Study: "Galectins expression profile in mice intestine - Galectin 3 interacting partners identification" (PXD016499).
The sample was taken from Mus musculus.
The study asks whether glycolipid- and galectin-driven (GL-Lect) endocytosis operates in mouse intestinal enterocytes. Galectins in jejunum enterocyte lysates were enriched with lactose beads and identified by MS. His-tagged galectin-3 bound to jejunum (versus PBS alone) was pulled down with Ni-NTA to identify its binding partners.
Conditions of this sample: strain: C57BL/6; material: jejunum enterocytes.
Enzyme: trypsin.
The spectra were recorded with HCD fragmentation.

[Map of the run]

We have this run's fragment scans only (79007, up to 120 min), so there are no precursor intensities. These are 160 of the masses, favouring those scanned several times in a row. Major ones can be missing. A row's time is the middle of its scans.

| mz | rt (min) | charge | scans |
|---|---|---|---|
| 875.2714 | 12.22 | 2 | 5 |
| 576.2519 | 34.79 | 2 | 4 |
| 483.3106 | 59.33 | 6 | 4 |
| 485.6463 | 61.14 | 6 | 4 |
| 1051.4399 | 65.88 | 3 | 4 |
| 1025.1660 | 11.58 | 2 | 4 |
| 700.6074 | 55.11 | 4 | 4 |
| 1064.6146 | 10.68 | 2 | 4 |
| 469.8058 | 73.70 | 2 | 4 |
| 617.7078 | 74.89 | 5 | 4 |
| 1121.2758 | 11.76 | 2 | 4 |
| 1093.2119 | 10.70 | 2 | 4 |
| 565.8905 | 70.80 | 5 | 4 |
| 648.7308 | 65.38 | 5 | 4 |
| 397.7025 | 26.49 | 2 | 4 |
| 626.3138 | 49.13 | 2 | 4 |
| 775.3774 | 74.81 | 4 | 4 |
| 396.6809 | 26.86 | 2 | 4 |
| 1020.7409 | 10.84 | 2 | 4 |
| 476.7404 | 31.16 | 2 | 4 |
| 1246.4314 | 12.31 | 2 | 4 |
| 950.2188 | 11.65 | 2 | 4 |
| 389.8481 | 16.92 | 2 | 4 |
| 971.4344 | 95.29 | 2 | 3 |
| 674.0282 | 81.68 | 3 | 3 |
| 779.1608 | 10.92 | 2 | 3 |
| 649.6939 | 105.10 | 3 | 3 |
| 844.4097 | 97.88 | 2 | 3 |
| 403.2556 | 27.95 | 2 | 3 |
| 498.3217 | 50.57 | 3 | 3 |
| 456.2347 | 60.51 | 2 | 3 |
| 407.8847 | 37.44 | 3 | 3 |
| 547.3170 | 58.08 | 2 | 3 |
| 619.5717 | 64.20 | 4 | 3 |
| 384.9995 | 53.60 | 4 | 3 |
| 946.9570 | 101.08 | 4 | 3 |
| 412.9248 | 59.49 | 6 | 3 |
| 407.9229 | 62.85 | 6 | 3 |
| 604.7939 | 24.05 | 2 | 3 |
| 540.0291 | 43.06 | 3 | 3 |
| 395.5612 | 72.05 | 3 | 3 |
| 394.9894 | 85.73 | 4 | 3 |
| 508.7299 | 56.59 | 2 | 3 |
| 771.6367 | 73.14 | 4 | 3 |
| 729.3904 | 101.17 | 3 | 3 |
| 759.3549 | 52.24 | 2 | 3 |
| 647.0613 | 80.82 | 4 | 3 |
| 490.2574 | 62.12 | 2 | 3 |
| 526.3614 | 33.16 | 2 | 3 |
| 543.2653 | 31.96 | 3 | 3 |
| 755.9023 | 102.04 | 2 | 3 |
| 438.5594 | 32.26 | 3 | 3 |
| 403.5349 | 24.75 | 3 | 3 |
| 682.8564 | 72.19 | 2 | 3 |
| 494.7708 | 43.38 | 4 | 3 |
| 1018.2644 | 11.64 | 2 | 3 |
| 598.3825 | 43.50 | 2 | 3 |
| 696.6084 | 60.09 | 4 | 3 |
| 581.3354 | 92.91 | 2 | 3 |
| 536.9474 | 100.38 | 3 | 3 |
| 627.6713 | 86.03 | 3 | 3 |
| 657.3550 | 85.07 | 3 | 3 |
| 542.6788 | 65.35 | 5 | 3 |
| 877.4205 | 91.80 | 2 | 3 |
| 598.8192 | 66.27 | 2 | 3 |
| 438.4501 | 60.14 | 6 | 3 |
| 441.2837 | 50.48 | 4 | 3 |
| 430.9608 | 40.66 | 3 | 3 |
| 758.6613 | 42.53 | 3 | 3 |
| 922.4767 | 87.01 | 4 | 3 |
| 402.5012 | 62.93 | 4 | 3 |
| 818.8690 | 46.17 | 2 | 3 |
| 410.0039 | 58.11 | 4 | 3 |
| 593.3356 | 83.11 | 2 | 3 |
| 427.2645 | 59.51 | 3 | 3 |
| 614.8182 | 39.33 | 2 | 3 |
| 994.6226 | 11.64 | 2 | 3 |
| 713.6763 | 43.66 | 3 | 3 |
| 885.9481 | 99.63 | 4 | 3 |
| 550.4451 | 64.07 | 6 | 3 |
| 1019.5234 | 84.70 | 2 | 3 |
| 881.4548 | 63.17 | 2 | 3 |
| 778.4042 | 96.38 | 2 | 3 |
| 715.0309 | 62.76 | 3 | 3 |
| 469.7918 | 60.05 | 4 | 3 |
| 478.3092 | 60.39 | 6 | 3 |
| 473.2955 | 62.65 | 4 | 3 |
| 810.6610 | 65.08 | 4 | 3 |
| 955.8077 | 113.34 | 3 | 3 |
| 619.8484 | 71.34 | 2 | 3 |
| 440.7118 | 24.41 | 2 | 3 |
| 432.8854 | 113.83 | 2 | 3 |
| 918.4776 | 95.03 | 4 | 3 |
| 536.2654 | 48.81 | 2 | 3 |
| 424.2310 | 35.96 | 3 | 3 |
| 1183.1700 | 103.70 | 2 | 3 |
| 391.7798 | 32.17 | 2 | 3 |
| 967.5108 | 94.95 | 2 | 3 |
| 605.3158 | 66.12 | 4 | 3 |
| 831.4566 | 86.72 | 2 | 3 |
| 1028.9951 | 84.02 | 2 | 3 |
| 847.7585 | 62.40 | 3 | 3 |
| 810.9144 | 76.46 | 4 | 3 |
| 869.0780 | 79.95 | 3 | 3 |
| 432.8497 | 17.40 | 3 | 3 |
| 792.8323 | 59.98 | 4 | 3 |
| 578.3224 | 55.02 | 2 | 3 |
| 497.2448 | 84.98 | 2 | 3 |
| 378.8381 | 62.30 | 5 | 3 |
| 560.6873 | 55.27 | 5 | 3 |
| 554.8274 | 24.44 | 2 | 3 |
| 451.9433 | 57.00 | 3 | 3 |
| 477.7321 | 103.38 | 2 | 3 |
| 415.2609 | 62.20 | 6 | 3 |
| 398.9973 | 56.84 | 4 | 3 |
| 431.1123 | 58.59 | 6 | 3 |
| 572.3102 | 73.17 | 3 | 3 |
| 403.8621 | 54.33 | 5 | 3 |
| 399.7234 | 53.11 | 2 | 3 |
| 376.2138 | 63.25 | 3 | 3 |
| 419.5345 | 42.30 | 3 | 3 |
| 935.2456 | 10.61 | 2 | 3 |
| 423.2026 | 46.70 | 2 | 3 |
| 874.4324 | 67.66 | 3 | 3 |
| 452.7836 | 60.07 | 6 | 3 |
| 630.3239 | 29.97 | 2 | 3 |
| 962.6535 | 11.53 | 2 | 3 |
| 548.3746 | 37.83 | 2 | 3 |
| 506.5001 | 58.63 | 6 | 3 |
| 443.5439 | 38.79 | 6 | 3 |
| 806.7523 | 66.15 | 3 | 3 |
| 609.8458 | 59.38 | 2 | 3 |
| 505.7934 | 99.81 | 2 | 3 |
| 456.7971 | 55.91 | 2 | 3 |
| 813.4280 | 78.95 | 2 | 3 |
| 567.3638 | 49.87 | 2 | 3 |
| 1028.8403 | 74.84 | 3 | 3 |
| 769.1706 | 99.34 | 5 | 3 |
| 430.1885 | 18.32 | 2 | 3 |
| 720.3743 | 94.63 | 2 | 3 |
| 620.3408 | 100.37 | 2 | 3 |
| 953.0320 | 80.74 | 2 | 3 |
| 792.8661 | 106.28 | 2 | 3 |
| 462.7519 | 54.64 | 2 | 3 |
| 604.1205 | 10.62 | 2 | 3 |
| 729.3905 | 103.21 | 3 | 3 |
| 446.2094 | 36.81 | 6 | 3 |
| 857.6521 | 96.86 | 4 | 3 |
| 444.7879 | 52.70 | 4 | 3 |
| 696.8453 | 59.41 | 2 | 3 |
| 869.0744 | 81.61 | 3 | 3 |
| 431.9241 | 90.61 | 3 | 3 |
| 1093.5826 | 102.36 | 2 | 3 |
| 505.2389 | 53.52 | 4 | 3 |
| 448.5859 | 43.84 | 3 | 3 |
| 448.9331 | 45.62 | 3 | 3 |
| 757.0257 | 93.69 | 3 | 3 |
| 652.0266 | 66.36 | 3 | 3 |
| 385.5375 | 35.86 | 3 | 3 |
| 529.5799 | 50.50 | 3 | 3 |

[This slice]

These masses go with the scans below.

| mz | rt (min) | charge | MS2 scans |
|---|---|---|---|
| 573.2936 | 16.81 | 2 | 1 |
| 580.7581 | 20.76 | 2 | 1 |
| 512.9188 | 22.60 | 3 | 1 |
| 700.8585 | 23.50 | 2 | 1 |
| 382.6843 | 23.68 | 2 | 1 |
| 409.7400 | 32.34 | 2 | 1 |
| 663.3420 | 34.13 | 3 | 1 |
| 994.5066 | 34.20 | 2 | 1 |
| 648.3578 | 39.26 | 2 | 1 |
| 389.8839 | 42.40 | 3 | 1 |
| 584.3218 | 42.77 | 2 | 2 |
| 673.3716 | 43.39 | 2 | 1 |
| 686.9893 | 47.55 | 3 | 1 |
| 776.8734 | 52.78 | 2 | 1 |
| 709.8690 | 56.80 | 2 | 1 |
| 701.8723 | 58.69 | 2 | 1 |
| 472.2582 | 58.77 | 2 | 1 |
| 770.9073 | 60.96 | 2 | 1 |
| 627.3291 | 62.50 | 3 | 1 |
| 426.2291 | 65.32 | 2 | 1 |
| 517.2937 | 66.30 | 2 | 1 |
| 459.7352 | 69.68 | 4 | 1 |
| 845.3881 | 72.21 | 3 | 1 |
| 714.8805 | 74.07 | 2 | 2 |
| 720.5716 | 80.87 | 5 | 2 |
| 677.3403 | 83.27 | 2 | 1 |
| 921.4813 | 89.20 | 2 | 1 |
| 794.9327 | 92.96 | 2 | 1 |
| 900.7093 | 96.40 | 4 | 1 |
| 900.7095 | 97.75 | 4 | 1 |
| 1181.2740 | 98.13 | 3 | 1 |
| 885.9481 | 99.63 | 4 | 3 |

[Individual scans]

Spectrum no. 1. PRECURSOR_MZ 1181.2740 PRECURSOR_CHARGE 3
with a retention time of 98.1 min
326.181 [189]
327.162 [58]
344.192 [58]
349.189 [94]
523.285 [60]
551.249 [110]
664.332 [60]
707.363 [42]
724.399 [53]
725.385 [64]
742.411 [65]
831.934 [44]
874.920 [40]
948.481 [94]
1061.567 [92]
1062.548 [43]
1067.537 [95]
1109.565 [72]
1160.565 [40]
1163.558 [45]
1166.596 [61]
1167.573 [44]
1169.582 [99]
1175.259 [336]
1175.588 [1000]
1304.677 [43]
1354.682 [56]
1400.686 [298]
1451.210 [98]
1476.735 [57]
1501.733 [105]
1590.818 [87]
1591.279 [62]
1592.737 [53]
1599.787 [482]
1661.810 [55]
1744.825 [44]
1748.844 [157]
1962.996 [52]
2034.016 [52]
Candidate: QSKPVTTPEEIAQVATISANGDKDIGNIISDAMK - high
Fragment annotation:
1175.59 precursor-NH3+++
1599.79 y31++
1175.26 precursor-H2O+++
1400.69 y27++
326.18 b3-H2O
1748.84 y17
551.25 y5
1501.73 y29++
1451.21 y28++
948.48 y9
349.19 y3
1061.57 y10
1590.82 y31-H2O++
742.41 b7
725.39 b7-NH3
1591.28 y31-NH3++
1166.60 y23++
664.33 y6
523.29 b5-NH3
344.19 b3
327.16 b3-NH3
1476.74 y14
1661.81 y16
724.40 b7-H2O
1963.00 y19
2034.02 y20
831.93 b16-H2O++
1304.68 y12
874.92 y17++

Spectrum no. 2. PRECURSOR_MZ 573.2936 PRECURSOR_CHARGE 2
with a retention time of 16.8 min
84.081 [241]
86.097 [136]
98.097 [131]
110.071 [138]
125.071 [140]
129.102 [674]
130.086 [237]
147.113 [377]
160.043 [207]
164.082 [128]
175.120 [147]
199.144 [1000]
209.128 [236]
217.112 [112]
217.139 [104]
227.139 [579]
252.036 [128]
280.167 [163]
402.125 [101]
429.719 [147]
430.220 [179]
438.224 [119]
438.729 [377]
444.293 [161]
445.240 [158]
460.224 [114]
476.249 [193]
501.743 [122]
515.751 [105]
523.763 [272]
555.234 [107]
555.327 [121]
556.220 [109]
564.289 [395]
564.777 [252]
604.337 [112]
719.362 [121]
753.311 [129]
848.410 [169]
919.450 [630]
Candidate: [Delta:H(2)C(2)]-VTAEDKGTGNK - very low
Fragment annotation:
199.14 a2
129.10 y1-H2O
919.45 y9
227.14 b2
564.29 precursor-H2O++
147.11 y1
564.78 precursor-NH3++
84.08 imm K-NH3
130.09 y1-NH3
209.13 b2-H2O
476.25 y5
848.41 y8
280.17 b3-H2O
98.10 a1
501.74 y10-H2O++
719.36 y7
460.22 y9++
604.34 y6

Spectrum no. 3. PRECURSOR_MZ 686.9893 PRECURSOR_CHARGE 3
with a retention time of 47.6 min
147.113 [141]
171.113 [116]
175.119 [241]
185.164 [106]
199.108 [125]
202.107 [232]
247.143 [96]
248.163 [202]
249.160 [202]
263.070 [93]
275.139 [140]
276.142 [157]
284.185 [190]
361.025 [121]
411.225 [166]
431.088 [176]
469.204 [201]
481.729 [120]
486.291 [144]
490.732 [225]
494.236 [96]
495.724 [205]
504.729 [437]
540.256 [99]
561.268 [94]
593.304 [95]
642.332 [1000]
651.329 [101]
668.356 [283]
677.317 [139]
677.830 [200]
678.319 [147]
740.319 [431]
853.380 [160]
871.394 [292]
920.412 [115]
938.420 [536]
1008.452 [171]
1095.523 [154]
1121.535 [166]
Candidate: EGGHIVYDHLPTPSSPHES - high
Fragment annotation:
938.42 y9
504.73 b9++
740.32 y7
871.39 b8
495.72 b9-H2O++
469.20 y4
1008.45 b9
1121.54 b10
853.38 b8-H2O
920.41 y9-H2O
494.24 b5
593.30 b6
561.27 b10++

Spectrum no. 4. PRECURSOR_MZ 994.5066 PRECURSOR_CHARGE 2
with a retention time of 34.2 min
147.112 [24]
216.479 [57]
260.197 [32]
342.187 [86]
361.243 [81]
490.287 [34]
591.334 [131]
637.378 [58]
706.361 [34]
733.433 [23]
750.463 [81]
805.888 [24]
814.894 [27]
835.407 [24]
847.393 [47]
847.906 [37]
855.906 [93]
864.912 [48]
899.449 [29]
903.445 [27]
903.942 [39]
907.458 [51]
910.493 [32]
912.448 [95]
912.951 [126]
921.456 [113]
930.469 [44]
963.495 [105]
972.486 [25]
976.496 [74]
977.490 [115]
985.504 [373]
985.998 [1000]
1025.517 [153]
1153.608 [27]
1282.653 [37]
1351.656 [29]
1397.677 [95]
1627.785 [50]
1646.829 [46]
Candidate: QGRPVVIC[Carbamidomethyl]DKEDTETIK - very high
Fragment annotation:
986.00 precursor-NH3++
985.50 precursor-H2O++
1025.52 b9
591.33 y5
912.95 b16-NH3++
921.46 b16++
963.50 y8
1397.68 b12
912.45 b16-H2O++
855.91 b15-H2O++
342.19 b3
361.24 y3
750.46 b7
637.38 b6
1627.79 b14
864.91 b15++
1646.83 y14
930.47 y16++
1282.65 b11
706.36 y6
490.29 y4
260.20 y2
910.49 b8
1351.66 y11
1153.61 b10
835.41 y7
147.11 y1
805.89 b14-NH3++
733.43 b7-NH3

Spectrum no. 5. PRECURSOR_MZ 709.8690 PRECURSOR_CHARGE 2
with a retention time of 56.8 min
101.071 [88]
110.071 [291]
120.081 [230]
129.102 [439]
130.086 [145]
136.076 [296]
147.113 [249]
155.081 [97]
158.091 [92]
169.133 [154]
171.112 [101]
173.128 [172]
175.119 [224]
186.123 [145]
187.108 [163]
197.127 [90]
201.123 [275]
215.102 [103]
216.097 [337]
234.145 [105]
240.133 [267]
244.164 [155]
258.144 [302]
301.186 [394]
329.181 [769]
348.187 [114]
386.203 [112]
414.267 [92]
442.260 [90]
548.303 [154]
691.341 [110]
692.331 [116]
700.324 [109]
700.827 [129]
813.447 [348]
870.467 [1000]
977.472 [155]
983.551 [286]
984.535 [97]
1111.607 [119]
Candidate: ISGAIGP[Oxidation]C[Carbamidomethyl]VSLNSK - moderate
Fragment annotation:
329.18 b4
129.10 y1-H2O
301.19 a4
216.10 internal-SGA
258.14 b3
201.12 b2
240.13 b3-H2O
147.11 y1
173.13 a2
977.47 y9
548.30 y5
130.09 y1-NH3
348.19 y3
234.15 y2
414.27 a5
442.26 b5

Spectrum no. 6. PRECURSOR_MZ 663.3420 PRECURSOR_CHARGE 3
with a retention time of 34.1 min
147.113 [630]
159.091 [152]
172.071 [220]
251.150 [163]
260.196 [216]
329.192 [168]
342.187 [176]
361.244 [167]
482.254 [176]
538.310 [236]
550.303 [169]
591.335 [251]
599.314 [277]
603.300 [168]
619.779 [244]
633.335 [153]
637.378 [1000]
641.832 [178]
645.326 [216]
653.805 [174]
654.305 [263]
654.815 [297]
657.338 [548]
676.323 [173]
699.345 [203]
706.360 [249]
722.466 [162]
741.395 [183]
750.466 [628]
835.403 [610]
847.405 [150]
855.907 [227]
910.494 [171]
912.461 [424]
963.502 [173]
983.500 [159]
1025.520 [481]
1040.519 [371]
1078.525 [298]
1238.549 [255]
Same neutral mass as scan 4, at another charge and at about the same time. Recurring here: scan 4's b9, y1, y2, y3, y5, y6, y7 and y8.
Candidate: QGRPVVIC[Carbamidomethyl]DKEDTETIK - very high
Fragment annotation:
637.38 b6
147.11 y1
750.47 b7
835.40 y7
657.34 precursor-H2O+++
1025.52 b9
1078.53 y9
1238.55 y10
591.34 y5
706.36 y6
619.78 y10++
538.31 b5
855.91 b15-H2O++
260.20 y2
699.35 b12++
641.83 b11++
342.19 b3
482.25 y8++
676.32 y11++
963.50 y8
910.49 b8
361.24 y3
722.47 a7

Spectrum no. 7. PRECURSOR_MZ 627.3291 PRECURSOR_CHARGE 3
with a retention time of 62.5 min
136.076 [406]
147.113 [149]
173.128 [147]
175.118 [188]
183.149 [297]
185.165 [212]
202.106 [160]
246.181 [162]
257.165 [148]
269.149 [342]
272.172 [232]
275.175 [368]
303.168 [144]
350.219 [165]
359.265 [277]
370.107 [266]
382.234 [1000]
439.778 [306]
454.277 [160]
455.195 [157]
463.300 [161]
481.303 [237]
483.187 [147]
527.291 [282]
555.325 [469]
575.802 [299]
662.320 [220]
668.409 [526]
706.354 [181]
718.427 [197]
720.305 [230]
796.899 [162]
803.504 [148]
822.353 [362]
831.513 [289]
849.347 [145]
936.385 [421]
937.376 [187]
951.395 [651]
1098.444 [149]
Candidate: IVHLPTGIISEC[Carbamidomethyl]QQER - very high
Fragment annotation:
936.39 y7
831.51 b8
720.31 y5
185.17 a2
718.43 b7
175.12 y1
350.22 b3
463.30 b4
849.35 y6

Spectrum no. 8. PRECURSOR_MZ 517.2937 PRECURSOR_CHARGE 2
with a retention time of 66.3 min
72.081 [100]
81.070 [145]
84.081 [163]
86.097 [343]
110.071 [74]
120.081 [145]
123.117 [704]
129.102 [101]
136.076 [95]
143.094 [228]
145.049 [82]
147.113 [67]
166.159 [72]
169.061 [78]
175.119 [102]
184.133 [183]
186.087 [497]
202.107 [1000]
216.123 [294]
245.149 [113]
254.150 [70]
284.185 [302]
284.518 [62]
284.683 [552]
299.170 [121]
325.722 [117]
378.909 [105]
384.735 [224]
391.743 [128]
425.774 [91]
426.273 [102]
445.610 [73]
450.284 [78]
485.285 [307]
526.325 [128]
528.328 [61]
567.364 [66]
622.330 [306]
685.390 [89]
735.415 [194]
Candidate: ANILGYNLR - very high
Fragment annotation:
186.09 b2
86.10 imm L/I
622.33 y5
735.42 y6
299.17 b3
175.12 y1
136.08 imm Y
169.06 b2-NH3

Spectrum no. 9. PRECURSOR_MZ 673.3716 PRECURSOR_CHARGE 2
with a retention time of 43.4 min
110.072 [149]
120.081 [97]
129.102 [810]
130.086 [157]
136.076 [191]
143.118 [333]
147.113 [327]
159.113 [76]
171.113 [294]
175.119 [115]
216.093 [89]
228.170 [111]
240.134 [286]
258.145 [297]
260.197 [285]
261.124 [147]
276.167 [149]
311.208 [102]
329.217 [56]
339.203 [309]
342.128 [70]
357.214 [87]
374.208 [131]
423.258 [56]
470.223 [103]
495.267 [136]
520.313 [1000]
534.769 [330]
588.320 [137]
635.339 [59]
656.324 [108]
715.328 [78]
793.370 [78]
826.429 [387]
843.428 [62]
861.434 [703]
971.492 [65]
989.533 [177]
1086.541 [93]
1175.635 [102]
Candidate: AVSVKPEDPYLK - very high
Fragment annotation:
520.31 y4
129.10 y1-H2O
861.43 y7
826.43 b8
143.12 a2
534.77 b10-H2O++
147.11 y1
339.20 b4-H2O
258.15 b3
171.11 b2
240.13 b3-H2O
260.20 y2
136.08 imm Y
989.53 y8
130.09 y1-NH3
261.12 internal-PY
588.32 y10++
495.27 y8++
374.21 internal-PYL
228.17 internal-VK
470.22 internal-KPED
1175.64 y10
1086.54 b10
357.21 b4
715.33 internal-PEDPYL
342.13 internal-PED
843.43 y7-H2O
635.34 y5
423.26 y3
329.22 a4

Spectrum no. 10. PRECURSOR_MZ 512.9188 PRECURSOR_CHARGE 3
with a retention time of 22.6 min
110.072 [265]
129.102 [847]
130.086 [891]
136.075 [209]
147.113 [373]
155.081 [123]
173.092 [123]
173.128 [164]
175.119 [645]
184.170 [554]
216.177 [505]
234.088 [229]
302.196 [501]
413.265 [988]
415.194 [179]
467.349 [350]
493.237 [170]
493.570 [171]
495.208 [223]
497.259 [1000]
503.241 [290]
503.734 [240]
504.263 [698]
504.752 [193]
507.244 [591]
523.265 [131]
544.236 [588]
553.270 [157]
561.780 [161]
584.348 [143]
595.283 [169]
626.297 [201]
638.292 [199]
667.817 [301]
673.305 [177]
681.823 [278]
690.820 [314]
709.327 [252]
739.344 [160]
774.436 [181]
Candidate: REEELREYQER - very high
Fragment annotation:
497.26 y7++
175.12 y1
507.24 precursor-NH3+++
544.24 b4
690.82 y10++
681.82 b10++
136.08 imm Y
626.30 y9++
415.19 b3
673.31 b10-NH3++
595.28 y4
561.78 y8++
553.27 b8++

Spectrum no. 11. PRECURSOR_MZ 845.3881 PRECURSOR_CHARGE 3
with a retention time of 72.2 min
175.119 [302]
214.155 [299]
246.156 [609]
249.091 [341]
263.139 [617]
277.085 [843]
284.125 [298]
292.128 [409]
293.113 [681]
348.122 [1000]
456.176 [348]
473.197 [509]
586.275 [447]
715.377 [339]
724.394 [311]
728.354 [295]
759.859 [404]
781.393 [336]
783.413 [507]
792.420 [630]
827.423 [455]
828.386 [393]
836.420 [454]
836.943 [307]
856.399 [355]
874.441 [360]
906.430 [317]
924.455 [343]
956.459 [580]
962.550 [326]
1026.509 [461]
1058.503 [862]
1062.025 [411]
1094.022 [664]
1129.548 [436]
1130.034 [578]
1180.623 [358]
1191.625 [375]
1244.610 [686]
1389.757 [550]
Candidate: M[Oxidation]EAAGFTVSGADHPIC[Carbamidomethyl]PVM[Oxidation]LGDAR - high
Fragment annotation:
348.12 b3
1058.50 y20++
277.09 b2
1244.61 y11
1094.02 y21++
246.16 y2
956.46 y18++
1026.51 y20-CH4SO++
1129.55 y22++
1062.03 y21-CH4SO++
874.44 y8
856.40 y16++
924.46 y18-CH4SO++
249.09 a2
175.12 y1
284.13 b3-CH4SO

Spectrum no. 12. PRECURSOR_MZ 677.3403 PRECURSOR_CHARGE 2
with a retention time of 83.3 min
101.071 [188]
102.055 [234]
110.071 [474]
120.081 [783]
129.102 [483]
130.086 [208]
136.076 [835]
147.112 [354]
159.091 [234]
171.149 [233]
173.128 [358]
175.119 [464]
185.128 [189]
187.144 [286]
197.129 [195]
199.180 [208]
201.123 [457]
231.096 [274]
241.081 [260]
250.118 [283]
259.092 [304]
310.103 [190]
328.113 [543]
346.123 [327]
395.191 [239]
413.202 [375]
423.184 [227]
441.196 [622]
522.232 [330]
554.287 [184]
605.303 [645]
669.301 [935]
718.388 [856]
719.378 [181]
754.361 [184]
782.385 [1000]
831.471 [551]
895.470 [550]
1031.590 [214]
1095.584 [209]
Candidate: EESLLLFEAM[Oxidation]R - very high
Fragment annotation:
782.39 y6
669.30 y5
718.39 y6-CH4SO
120.08 imm F
605.30 y5-CH4SO
441.20 b4-H2O
831.47 y7-CH4SO
895.47 y7
328.11 b3-H2O
175.12 y1
201.12 internal-SL
173.13 internal-SL-CO
522.23 y4
346.12 b3
259.09 b2
231.10 a2
241.08 b2-H2O
102.06 a1
1031.59 y9-CH4SO
1095.58 y9

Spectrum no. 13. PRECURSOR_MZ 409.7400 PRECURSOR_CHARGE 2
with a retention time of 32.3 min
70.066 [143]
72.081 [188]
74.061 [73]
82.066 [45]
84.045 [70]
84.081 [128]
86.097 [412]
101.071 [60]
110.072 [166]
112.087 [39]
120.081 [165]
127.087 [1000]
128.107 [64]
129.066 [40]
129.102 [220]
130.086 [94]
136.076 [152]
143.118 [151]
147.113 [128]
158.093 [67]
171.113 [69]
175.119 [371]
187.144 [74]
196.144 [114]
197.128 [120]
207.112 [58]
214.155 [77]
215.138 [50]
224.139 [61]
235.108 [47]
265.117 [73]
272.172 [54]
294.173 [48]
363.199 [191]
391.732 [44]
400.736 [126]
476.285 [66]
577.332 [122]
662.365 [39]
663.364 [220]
Candidate: QLTISTR - very high
Fragment annotation:
86.10 imm L/I
175.12 y1
363.20 y3
400.74 precursor-H2O++
577.33 y5
214.16 a2
74.06 imm T
84.05 imm Q-NH3
158.09 y1-NH3
476.29 y4
224.14 b2-H2O
101.07 a1
112.09 imm R-NH3

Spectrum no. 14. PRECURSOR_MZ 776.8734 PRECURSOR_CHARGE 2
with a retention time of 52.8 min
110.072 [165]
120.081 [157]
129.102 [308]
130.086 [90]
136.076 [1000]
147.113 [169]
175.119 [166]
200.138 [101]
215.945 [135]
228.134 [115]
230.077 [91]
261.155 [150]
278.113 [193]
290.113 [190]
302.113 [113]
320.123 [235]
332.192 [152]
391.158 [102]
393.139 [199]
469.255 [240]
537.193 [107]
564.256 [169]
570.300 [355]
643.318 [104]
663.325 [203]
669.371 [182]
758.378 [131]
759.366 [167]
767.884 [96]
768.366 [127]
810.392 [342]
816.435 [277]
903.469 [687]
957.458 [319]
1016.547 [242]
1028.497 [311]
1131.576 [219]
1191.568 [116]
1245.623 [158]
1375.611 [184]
Candidate: GSYNDLSFVTHANK - very high
Fragment annotation:
136.08 imm Y
903.47 y8
570.30 y5
129.10 y1-H2O
816.44 y7
1016.55 y9
469.26 y4
1131.58 y10
393.14 internal-YND
278.11 internal-YN
290.11 b3-H2O
669.37 y6
147.11 y1
110.07 imm H
1245.62 y11
120.08 imm F
332.19 y3
261.16 y2
768.37 precursor-NH3++
537.19 b5
230.08 internal-ND
130.09 y1-NH3

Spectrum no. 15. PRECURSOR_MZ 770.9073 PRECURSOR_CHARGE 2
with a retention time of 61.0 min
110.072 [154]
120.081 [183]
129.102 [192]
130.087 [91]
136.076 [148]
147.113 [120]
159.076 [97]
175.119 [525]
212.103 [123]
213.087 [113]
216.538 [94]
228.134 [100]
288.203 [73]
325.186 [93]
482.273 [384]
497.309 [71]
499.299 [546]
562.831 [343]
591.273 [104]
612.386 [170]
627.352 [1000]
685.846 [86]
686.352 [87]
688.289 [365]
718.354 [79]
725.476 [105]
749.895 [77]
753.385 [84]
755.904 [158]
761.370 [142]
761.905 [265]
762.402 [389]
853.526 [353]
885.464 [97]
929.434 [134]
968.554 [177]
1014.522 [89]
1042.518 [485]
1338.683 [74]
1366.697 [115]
Candidate: SAEERDQLLPNLR - very high
Fragment annotation:
627.35 y10++
499.30 y4
175.12 y1
1042.52 b9
762.40 precursor-NH3++
482.27 y4-NH3
688.29 b6
853.53 y7
562.83 y9++
761.91 precursor-H2O++
968.55 y8
612.39 y5
929.43 b8
212.10 internal-PN
1366.70 b12
228.13 internal-NL
159.08 b2
325.19 internal-LPN
1014.52 a9
288.20 y2

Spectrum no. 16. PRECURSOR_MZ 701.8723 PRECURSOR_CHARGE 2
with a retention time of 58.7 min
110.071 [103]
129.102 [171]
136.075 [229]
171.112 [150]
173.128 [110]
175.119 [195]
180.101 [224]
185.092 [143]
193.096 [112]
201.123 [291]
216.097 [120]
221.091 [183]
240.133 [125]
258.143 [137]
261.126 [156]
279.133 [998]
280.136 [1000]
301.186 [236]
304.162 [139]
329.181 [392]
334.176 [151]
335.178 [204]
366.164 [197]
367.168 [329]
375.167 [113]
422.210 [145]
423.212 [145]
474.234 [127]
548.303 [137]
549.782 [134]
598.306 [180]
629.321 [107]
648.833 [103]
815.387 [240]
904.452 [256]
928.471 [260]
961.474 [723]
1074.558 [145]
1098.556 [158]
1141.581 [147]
Candidate: ISGAIGPC[Carbamidomethyl]VSLNSK - high
Fragment annotation:
961.47 y9
329.18 b4
201.12 b2
904.45 y8
301.19 a4
129.10 y1-H2O
1074.56 y10
548.30 y5
258.14 b3
240.13 b3-H2O
216.10 internal-SGA
173.13 a2

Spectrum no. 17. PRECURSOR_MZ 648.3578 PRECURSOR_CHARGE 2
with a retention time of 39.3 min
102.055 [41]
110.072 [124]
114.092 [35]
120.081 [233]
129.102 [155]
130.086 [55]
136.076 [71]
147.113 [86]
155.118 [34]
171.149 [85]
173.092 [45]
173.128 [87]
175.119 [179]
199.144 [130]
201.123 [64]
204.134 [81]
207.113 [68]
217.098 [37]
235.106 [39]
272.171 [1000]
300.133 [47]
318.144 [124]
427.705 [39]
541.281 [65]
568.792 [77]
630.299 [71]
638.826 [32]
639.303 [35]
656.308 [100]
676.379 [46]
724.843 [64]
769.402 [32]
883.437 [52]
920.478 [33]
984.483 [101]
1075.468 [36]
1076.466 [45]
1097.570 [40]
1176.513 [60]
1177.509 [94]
Candidate: VVITNLN[Deamidated]GHTAR - very high
Fragment annotation:
175.12 y1
199.14 b2
110.07 imm H
984.48 y9
656.31 y6
171.15 a2
541.28 y5
883.44 y8
1097.57 y10

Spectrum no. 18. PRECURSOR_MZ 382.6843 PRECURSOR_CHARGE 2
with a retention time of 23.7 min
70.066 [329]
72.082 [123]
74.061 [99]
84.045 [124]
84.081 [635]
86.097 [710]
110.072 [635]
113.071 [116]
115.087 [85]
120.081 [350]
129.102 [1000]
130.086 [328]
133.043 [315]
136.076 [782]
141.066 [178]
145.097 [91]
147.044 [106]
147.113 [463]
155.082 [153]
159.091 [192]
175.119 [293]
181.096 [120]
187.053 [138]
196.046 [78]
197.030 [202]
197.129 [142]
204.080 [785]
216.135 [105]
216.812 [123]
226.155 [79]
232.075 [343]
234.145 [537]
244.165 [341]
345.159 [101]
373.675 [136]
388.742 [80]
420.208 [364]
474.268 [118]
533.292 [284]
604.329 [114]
Candidate: C[Carbamidomethyl]ALGESK - very high
Fragment annotation:
129.10 y1-H2O
204.08 a2
86.10 imm L/I
84.08 imm K-NH3
234.15 y2
147.11 y1
420.21 y4
232.08 b2
130.09 y1-NH3
133.04 a1
533.29 y5
373.68 precursor-H2O++
84.05 imm E-H2O
604.33 y6
216.14 y2-H2O
345.16 b3

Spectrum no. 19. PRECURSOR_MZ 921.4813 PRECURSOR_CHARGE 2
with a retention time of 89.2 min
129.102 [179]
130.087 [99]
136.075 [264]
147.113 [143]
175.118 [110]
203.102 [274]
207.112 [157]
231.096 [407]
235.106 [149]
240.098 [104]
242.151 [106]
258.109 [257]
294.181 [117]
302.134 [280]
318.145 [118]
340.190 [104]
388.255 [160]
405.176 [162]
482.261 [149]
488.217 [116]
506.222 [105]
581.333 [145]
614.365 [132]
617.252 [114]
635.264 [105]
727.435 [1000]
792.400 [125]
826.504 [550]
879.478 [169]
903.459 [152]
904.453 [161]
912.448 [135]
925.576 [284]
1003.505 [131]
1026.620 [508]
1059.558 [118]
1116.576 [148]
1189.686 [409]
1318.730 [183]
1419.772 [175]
Candidate: TSSFTEYTVVPEIAAVK - very high
Fragment annotation:
727.44 y7
826.50 y8
1026.62 y10
1189.69 y11
231.10 internal-TE
925.58 y9
203.10 internal-TE-CO
136.08 imm Y
258.11 b3-H2O
1318.73 y12
129.10 y1-H2O
1419.77 y13
405.18 b4-H2O
388.26 y4
207.11 internal-SF-CO
235.11 internal-SF
482.26 internal-PEIAA
581.33 internal-PEIAAV
147.11 y1
242.15 internal-AAV
506.22 b5-H2O
635.26 b6-H2O
340.19 internal-PEI
130.09 y1-NH3

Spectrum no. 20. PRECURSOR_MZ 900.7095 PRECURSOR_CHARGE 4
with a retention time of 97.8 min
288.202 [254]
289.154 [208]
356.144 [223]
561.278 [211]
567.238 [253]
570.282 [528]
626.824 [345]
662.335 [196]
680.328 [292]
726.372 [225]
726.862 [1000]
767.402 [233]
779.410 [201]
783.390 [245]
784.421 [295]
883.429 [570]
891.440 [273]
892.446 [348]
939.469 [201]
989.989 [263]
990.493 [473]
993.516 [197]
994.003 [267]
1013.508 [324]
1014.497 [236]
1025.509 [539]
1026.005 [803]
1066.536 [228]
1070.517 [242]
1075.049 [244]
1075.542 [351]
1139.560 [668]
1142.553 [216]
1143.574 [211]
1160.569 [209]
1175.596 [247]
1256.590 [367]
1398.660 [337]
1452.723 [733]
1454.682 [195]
Candidate: [Acetyl]-QSKPVTTPEEIAQVATISANGDKDIGNIISDAM[Oxidation]K - very low
Fragment annotation:
1026.01 y20++ M+1
1139.56 b10
1025.51 y20++
570.28 b10++
990.49 y19++ M+1
1075.54 y21++ M+1
626.82 b11++
784.42 b7
680.33 y6
989.99 y19++
567.24 y5
783.39 y23+++
1075.05 y21++
767.40 b7-NH3
1066.54 y21-NH3++
726.37 b13++
356.14 internal-PEE
561.28 b10-H2O++
939.47 y18++
993.52 y20-CH4SO++
662.34 b12++

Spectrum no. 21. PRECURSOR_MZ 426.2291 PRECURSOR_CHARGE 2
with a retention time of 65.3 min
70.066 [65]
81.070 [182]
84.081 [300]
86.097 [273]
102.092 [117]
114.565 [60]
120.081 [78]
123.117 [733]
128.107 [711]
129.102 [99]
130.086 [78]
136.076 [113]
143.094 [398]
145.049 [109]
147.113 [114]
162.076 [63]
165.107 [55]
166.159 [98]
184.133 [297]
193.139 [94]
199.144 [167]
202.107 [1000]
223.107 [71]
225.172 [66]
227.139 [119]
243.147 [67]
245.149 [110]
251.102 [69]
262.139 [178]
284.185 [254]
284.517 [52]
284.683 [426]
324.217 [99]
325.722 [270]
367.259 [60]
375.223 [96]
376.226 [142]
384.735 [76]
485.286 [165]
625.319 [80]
Candidate: [Acetyl]-LASYLDK - low
Fragment annotation:
128.11 a1
84.08 imm K-NH3
86.10 imm L/I
262.14 y2
199.14 a2
227.14 b2
147.11 y1
136.08 imm Y
129.10 y1-H2O
375.22 y3
625.32 y5
130.09 y1-NH3

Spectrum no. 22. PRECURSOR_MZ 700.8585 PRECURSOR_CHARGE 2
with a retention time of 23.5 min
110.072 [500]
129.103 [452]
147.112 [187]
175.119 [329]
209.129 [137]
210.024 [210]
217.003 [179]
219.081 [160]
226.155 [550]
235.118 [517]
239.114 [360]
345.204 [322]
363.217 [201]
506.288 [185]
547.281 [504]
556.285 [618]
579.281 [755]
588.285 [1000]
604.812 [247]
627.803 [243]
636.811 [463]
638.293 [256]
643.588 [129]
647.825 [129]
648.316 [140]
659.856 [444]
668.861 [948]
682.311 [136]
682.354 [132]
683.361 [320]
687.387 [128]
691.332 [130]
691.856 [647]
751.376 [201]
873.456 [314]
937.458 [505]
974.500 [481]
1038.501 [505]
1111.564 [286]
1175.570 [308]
Candidate: KPHTWLTQM[Oxidation]SR - very high
Fragment annotation:
588.29 y9++
668.86 precursor-CH4SO++
579.28 y9-H2O++
691.86 precursor-H2O++
556.29 y9-CH4SO++
226.16 b2
235.12 internal-PH
1038.50 y8
937.46 y7
110.07 imm H
974.50 y8-CH4SO
636.81 y10++
239.11 internal-HT
175.12 y1
345.20 b3-H2O
873.46 y7-CH4SO
1175.57 y9
1111.56 y9-CH4SO
638.29 y5
604.81 y10-CH4SO++
627.80 y10-H2O++
751.38 y6
363.22 b3
209.13 b2-NH3

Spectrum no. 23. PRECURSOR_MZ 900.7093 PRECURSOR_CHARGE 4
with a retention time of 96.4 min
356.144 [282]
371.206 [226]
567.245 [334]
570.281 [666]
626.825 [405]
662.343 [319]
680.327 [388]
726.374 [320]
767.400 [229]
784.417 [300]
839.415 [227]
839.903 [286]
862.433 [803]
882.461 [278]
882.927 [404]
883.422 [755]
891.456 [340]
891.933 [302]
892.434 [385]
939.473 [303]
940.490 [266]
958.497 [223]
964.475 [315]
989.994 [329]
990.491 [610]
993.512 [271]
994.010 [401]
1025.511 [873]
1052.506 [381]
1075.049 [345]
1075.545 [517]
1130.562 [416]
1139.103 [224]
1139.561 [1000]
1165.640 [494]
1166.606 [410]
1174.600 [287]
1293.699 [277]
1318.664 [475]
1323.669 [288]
Candidate: [Acetyl]-QSKPVTTPEEIAQVATISANGDKDIGNIISDAM[Oxidation]K - very low
Fragment annotation:
1139.56 b10
1025.51 y20++
883.42 y17++ M+1
570.28 b10++
990.49 y19++ M+1
1075.55 y21++ M+1
1318.66 b25++
1130.56 y22-NH3++
626.83 b11++
882.93 y17++
994.01 y20-CH4SO++ M+1
680.33 y6
1075.05 y21++
567.25 y5
989.99 y19++
726.37 b13++
662.34 b12++
964.48 y9
939.47 y18++
784.42 b7
1323.67 b12
1174.60 y23++
356.14 internal-PEE
993.51 y20-CH4SO++
767.40 b7-NH3
839.42 y16++

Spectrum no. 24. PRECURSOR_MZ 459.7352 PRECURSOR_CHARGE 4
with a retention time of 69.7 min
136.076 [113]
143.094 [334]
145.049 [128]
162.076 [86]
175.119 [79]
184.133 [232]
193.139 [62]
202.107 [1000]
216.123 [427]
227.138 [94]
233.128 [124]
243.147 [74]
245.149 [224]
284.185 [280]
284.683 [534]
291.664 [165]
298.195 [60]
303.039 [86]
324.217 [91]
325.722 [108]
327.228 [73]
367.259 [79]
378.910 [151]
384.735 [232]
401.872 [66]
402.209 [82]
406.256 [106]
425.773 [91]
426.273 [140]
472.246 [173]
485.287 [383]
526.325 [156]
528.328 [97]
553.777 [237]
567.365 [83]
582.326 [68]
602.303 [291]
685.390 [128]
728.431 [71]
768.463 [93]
Candidate: FTVDGIPYFVDHNRR - high
Fragment annotation:
602.30 y9++
553.78 y8++
472.25 y7++
291.66 y4++
136.08 imm Y
402.21 y9+++ M+1
175.12 y1
582.33 y4
401.87 y9+++

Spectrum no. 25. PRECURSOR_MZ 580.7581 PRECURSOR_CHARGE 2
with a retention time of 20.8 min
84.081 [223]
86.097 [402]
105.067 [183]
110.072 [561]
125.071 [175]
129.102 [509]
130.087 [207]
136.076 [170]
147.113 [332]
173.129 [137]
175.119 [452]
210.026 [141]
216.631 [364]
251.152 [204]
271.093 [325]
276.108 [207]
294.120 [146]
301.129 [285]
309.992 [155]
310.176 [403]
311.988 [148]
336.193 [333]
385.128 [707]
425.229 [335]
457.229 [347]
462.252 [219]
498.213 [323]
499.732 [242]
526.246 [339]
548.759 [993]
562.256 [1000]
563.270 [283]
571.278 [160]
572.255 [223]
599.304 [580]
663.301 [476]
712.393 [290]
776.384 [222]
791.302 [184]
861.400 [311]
Candidate: SC[Carbamidomethyl]HLHGFM[Oxidation]R - very high
Fragment annotation:
548.76 precursor-CH4SO++
385.13 b3
599.30 y5-CH4SO
110.07 imm H
663.30 y5
175.12 y1
86.10 imm L/I
457.23 y7++
526.25 y4
425.23 y7-CH4SO++
498.21 b4
712.39 y6-CH4SO
572.26 precursor-NH3++
776.38 y6

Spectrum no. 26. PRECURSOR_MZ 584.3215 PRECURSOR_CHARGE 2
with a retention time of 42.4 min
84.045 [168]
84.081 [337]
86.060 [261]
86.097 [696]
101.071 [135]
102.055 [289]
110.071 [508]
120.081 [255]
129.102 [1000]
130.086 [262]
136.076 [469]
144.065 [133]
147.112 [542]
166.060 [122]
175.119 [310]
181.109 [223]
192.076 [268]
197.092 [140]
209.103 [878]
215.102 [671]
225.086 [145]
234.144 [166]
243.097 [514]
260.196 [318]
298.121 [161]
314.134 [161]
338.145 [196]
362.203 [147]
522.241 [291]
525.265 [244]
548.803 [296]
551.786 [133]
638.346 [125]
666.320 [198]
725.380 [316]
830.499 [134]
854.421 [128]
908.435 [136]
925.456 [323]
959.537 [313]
Candidate: AHETNILEIK - very high
Fragment annotation:
129.10 y1-H2O
209.10 b2
86.10 imm L/I
147.11 y1
110.07 imm H
84.08 imm K-NH3
260.20 y2
959.54 y8
548.80 y9++
102.06 imm E
130.09 y1-NH3
181.11 a2
666.32 b6
338.15 b3
84.05 imm E-H2O
830.50 y7

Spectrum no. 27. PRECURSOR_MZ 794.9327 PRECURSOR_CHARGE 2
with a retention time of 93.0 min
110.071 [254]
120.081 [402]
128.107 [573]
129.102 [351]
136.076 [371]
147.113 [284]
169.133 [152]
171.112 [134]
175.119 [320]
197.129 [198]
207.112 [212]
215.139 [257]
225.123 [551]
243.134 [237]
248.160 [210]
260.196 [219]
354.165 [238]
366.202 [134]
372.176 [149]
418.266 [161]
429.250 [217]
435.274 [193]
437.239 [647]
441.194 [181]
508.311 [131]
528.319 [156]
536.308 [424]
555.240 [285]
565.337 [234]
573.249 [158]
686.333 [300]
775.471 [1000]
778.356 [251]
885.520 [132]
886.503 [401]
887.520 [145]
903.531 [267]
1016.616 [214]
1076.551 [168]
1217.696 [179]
Candidate: [Acetyl]-LSESNIQPIFAVTK - high
Fragment annotation:
775.47 y7
128.11 a1
225.12 b2-H2O
120.08 imm F
886.50 y8-NH3
129.10 y1-H2O
686.33 b6
555.24 b5-H2O
147.11 y1
903.53 y8
215.14 a2
354.17 b3-H2O
243.13 b2
565.34 y5
429.25 internal-PIFA
1016.62 y9
248.16 y2
441.19 b4-H2O
1217.70 y11
418.27 y4
573.25 b5
528.32 internal-PIFAV
372.18 b3
171.11 internal-AV
885.52 y8-H2O

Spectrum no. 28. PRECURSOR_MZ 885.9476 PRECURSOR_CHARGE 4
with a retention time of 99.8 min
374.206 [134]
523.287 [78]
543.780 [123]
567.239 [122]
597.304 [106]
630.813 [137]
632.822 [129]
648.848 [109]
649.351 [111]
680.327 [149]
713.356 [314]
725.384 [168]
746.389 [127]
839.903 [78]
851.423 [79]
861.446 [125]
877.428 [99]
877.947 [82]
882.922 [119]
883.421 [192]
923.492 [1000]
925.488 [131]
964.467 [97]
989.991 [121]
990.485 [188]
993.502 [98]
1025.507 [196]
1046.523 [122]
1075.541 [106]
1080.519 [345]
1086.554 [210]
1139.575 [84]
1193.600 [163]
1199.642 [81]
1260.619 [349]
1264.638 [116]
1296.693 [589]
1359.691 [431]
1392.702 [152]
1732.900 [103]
Candidate: [Gln->pyro-Glu]-QSKPVTTPEEIAQVATISANGDKDIGNIISDAM[Oxidation]K - high
Fragment annotation:
1080.52 b10
1025.51 y20++
883.42 y17++ M+1
990.49 y19++ M+1
725.38 b7
1193.60 b11
1392.70 b13
680.33 y6
632.82 b12++
746.39 b14++
567.24 y5
989.99 y19++
882.92 y17++
1264.64 b12
597.30 b11++
993.50 y20-CH4SO++
964.47 y9
523.29 b5
Looks chimeric with: LTRDDFLGQVDVPLYPLPTENPR, 3+, precursor 885.80. Ions: y6 713.36, b7 861.45, y8 923.49, b9 1046.52, y9 1086.55, y10 1199.64, b11 1260.62, y11 1296.69, b12 1359.69

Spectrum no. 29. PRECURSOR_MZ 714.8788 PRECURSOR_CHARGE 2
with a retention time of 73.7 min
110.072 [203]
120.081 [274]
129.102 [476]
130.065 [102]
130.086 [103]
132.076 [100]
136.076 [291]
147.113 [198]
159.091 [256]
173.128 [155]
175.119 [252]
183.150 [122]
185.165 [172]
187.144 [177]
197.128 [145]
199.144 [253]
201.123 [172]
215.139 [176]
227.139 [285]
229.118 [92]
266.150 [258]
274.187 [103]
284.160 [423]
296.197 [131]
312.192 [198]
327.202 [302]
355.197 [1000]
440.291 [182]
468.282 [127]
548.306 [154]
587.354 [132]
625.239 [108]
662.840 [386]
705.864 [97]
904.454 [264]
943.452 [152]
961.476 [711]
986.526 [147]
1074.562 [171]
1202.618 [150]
Compared with scan 16, this peptide measures about 26.01 Da heavier. Recurring here: that scan's y5, y8, y9 and y10. Moved by the same mass: that scan's b2 to 227.14, b3 to 284.16, b4 to 355.20.
Candidate: [Delta:H(2)C(2)]-ISGAIGPC[Carbamidomethyl]VSLNSK - high
Fragment annotation:
355.20 b4
961.48 y9
129.10 y1-H2O
284.16 b3
327.20 a4
227.14 b2
904.45 y8
266.15 b3-H2O
199.14 a2
147.11 y1
201.12 internal-SL
1074.56 y10
173.13 internal-SL-CO
548.31 y5
1202.62 y12
468.28 b5
130.09 y1-NH3

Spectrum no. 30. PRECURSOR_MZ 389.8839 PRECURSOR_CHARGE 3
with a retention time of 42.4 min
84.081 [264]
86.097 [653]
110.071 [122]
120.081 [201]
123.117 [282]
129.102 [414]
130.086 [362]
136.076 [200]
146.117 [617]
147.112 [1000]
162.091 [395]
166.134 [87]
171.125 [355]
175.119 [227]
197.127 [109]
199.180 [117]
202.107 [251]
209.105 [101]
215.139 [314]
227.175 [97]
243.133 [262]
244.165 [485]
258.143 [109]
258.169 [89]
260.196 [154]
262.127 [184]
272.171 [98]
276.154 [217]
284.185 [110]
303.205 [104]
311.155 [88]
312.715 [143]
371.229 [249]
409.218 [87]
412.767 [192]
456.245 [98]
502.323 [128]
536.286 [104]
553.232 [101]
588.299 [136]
The same neutral mass as scan 26, at another charge and at about the same time. Recurring here: scan 26's b2, y1 and y2.
Candidate: AHETNILEIK - very high
Fragment annotation:
147.11 y1
86.10 imm L/I
129.10 y1-H2O
130.09 y1-NH3
84.08 imm K-NH3
371.23 y3-H2O
260.20 y2
502.32 y4
110.07 imm H
553.23 b5
209.11 b2

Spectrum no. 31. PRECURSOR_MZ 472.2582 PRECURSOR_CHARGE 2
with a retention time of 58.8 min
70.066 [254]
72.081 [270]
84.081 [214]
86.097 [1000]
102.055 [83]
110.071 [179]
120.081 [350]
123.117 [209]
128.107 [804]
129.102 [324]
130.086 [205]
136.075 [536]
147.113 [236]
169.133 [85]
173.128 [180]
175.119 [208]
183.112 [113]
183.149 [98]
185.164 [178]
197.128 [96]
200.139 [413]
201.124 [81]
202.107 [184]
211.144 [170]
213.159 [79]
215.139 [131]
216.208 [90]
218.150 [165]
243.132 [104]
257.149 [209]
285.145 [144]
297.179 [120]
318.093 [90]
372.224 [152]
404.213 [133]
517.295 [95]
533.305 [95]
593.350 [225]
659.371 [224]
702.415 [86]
Candidate: [Acetyl]-LEAALGEAK - high
Fragment annotation:
86.10 imm L/I
128.11 a1
200.14 y2-H2O
129.10 y1-H2O
147.11 y1
659.37 y7
84.08 imm K-NH3
257.15 a2
130.09 y1-NH3
218.15 y2
285.15 b2
404.21 y4
517.30 y5
102.06 imm E
201.12 y2-NH3

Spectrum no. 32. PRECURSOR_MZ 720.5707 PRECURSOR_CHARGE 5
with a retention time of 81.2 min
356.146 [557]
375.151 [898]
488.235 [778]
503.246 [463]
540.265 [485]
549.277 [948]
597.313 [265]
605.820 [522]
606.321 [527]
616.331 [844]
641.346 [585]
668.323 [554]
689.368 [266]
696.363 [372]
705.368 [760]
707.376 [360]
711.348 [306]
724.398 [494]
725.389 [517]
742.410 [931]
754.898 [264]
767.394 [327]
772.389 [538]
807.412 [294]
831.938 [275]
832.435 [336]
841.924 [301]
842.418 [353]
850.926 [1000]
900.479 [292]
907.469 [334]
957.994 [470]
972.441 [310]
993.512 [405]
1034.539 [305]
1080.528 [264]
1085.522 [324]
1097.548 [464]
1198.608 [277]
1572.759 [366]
Candidate: QSKPVTTPEEIAQVATISANGDKDIGNIISDAM[Carbamidomethyl]K - very low; else QSKPVTTPEEIAQVATISANGDKDIGNIISD[Carbamidomethyl]AMK - very low; else QSKPVTTPEEIAQVATISANGDKD[Carbamidomethyl]IGNIISDAMK - very low; else QSKPVTTPEEIAQVATISANGD[Carbamidomethyl]KDIGNIISDAMK - very low
The site of the modification is ambiguous.
Fragment annotation (first sequence):
850.93 y16-H2O++
549.28 b10++
742.41 b7
705.37 b13++
356.15 internal-PEE
668.32 internal-PEEIAQ
606.32 b11++ M+1
605.82 b11++
725.39 b7-NH3
724.40 b7-H2O
540.27 internal-PEEIA
1097.55 b10
696.36 b13-H2O++
832.44 b16-NH3++
831.94 b16-H2O++
1080.53 b10-NH3
754.90 b14++

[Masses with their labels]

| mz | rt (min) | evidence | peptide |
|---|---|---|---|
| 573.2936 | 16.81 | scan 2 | [Delta:H(2)C(2)]-VTAEDKGTGNK (only a guess) |
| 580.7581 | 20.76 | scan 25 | SC[Carbamidomethyl]HLHGFM[Oxidation]R |
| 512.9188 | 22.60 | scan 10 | REEELREYQER |
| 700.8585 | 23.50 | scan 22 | KPHTWLTQM[Oxidation]SR |
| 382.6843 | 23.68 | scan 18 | C[Carbamidomethyl]ALGESK |
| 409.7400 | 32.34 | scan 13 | QLTISTR |
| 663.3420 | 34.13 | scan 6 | QGRPVVIC[Carbamidomethyl]DKEDTETIK |
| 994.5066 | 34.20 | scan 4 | QGRPVVIC[Carbamidomethyl]DKEDTETIK |
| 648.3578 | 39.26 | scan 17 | VVITNLN[Deamidated]GHTAR |
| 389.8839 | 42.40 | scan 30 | AHETNILEIK |
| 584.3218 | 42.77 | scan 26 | AHETNILEIK |
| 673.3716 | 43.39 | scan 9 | AVSVKPEDPYLK |
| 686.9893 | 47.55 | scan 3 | EGGHIVYDHLPTPSSPHES |
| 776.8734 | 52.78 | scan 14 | GSYNDLSFVTHANK |
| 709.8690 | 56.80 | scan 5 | ISGAIGP[Oxidation]C[Carbamidomethyl]VSLNSK (uncertain) |
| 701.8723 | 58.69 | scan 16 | ISGAIGPC[Carbamidomethyl]VSLNSK |
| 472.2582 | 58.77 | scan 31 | [Acetyl]-LEAALGEAK |
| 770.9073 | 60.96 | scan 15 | SAEERDQLLPNLR |
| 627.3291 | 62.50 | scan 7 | IVHLPTGIISEC[Carbamidomethyl]QQER |
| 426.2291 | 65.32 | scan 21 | [Acetyl]-LASYLDK (uncertain) |
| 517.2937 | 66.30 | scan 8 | ANILGYNLR |
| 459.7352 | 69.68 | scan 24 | FTVDGIPYFVDHNRR |
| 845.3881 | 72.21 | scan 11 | M[Oxidation]EAAGFTVSGADHPIC[Carbamidomethyl]PVM[Oxidation]LGDAR |
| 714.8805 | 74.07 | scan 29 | [Delta:H(2)C(2)]-ISGAIGPC[Carbamidomethyl]VSLNSK |
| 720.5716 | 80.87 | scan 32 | QSKPVTTPEEIAQVATISANGDKDIGNIISDAM[Carbamidomethyl]K (only a guess) |
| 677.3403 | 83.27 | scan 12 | EESLLLFEAM[Oxidation]R |
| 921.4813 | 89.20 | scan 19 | TSSFTEYTVVPEIAAVK |
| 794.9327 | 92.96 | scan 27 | [Acetyl]-LSESNIQPIFAVTK |
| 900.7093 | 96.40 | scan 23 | [Acetyl]-QSKPVTTPEEIAQVATISANGDKDIGNIISDAM[Oxidation]K (only a guess) |
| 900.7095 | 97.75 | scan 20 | [Acetyl]-QSKPVTTPEEIAQVATISANGDKDIGNIISDAM[Oxidation]K (only a guess) |
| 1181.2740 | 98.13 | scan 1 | QSKPVTTPEEIAQVATISANGDKDIGNIISDAMK |
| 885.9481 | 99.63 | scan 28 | [Gln->pyro-Glu]-QSKPVTTPEEIAQVATISANGDKDIGNIISDAM[Oxidation]K |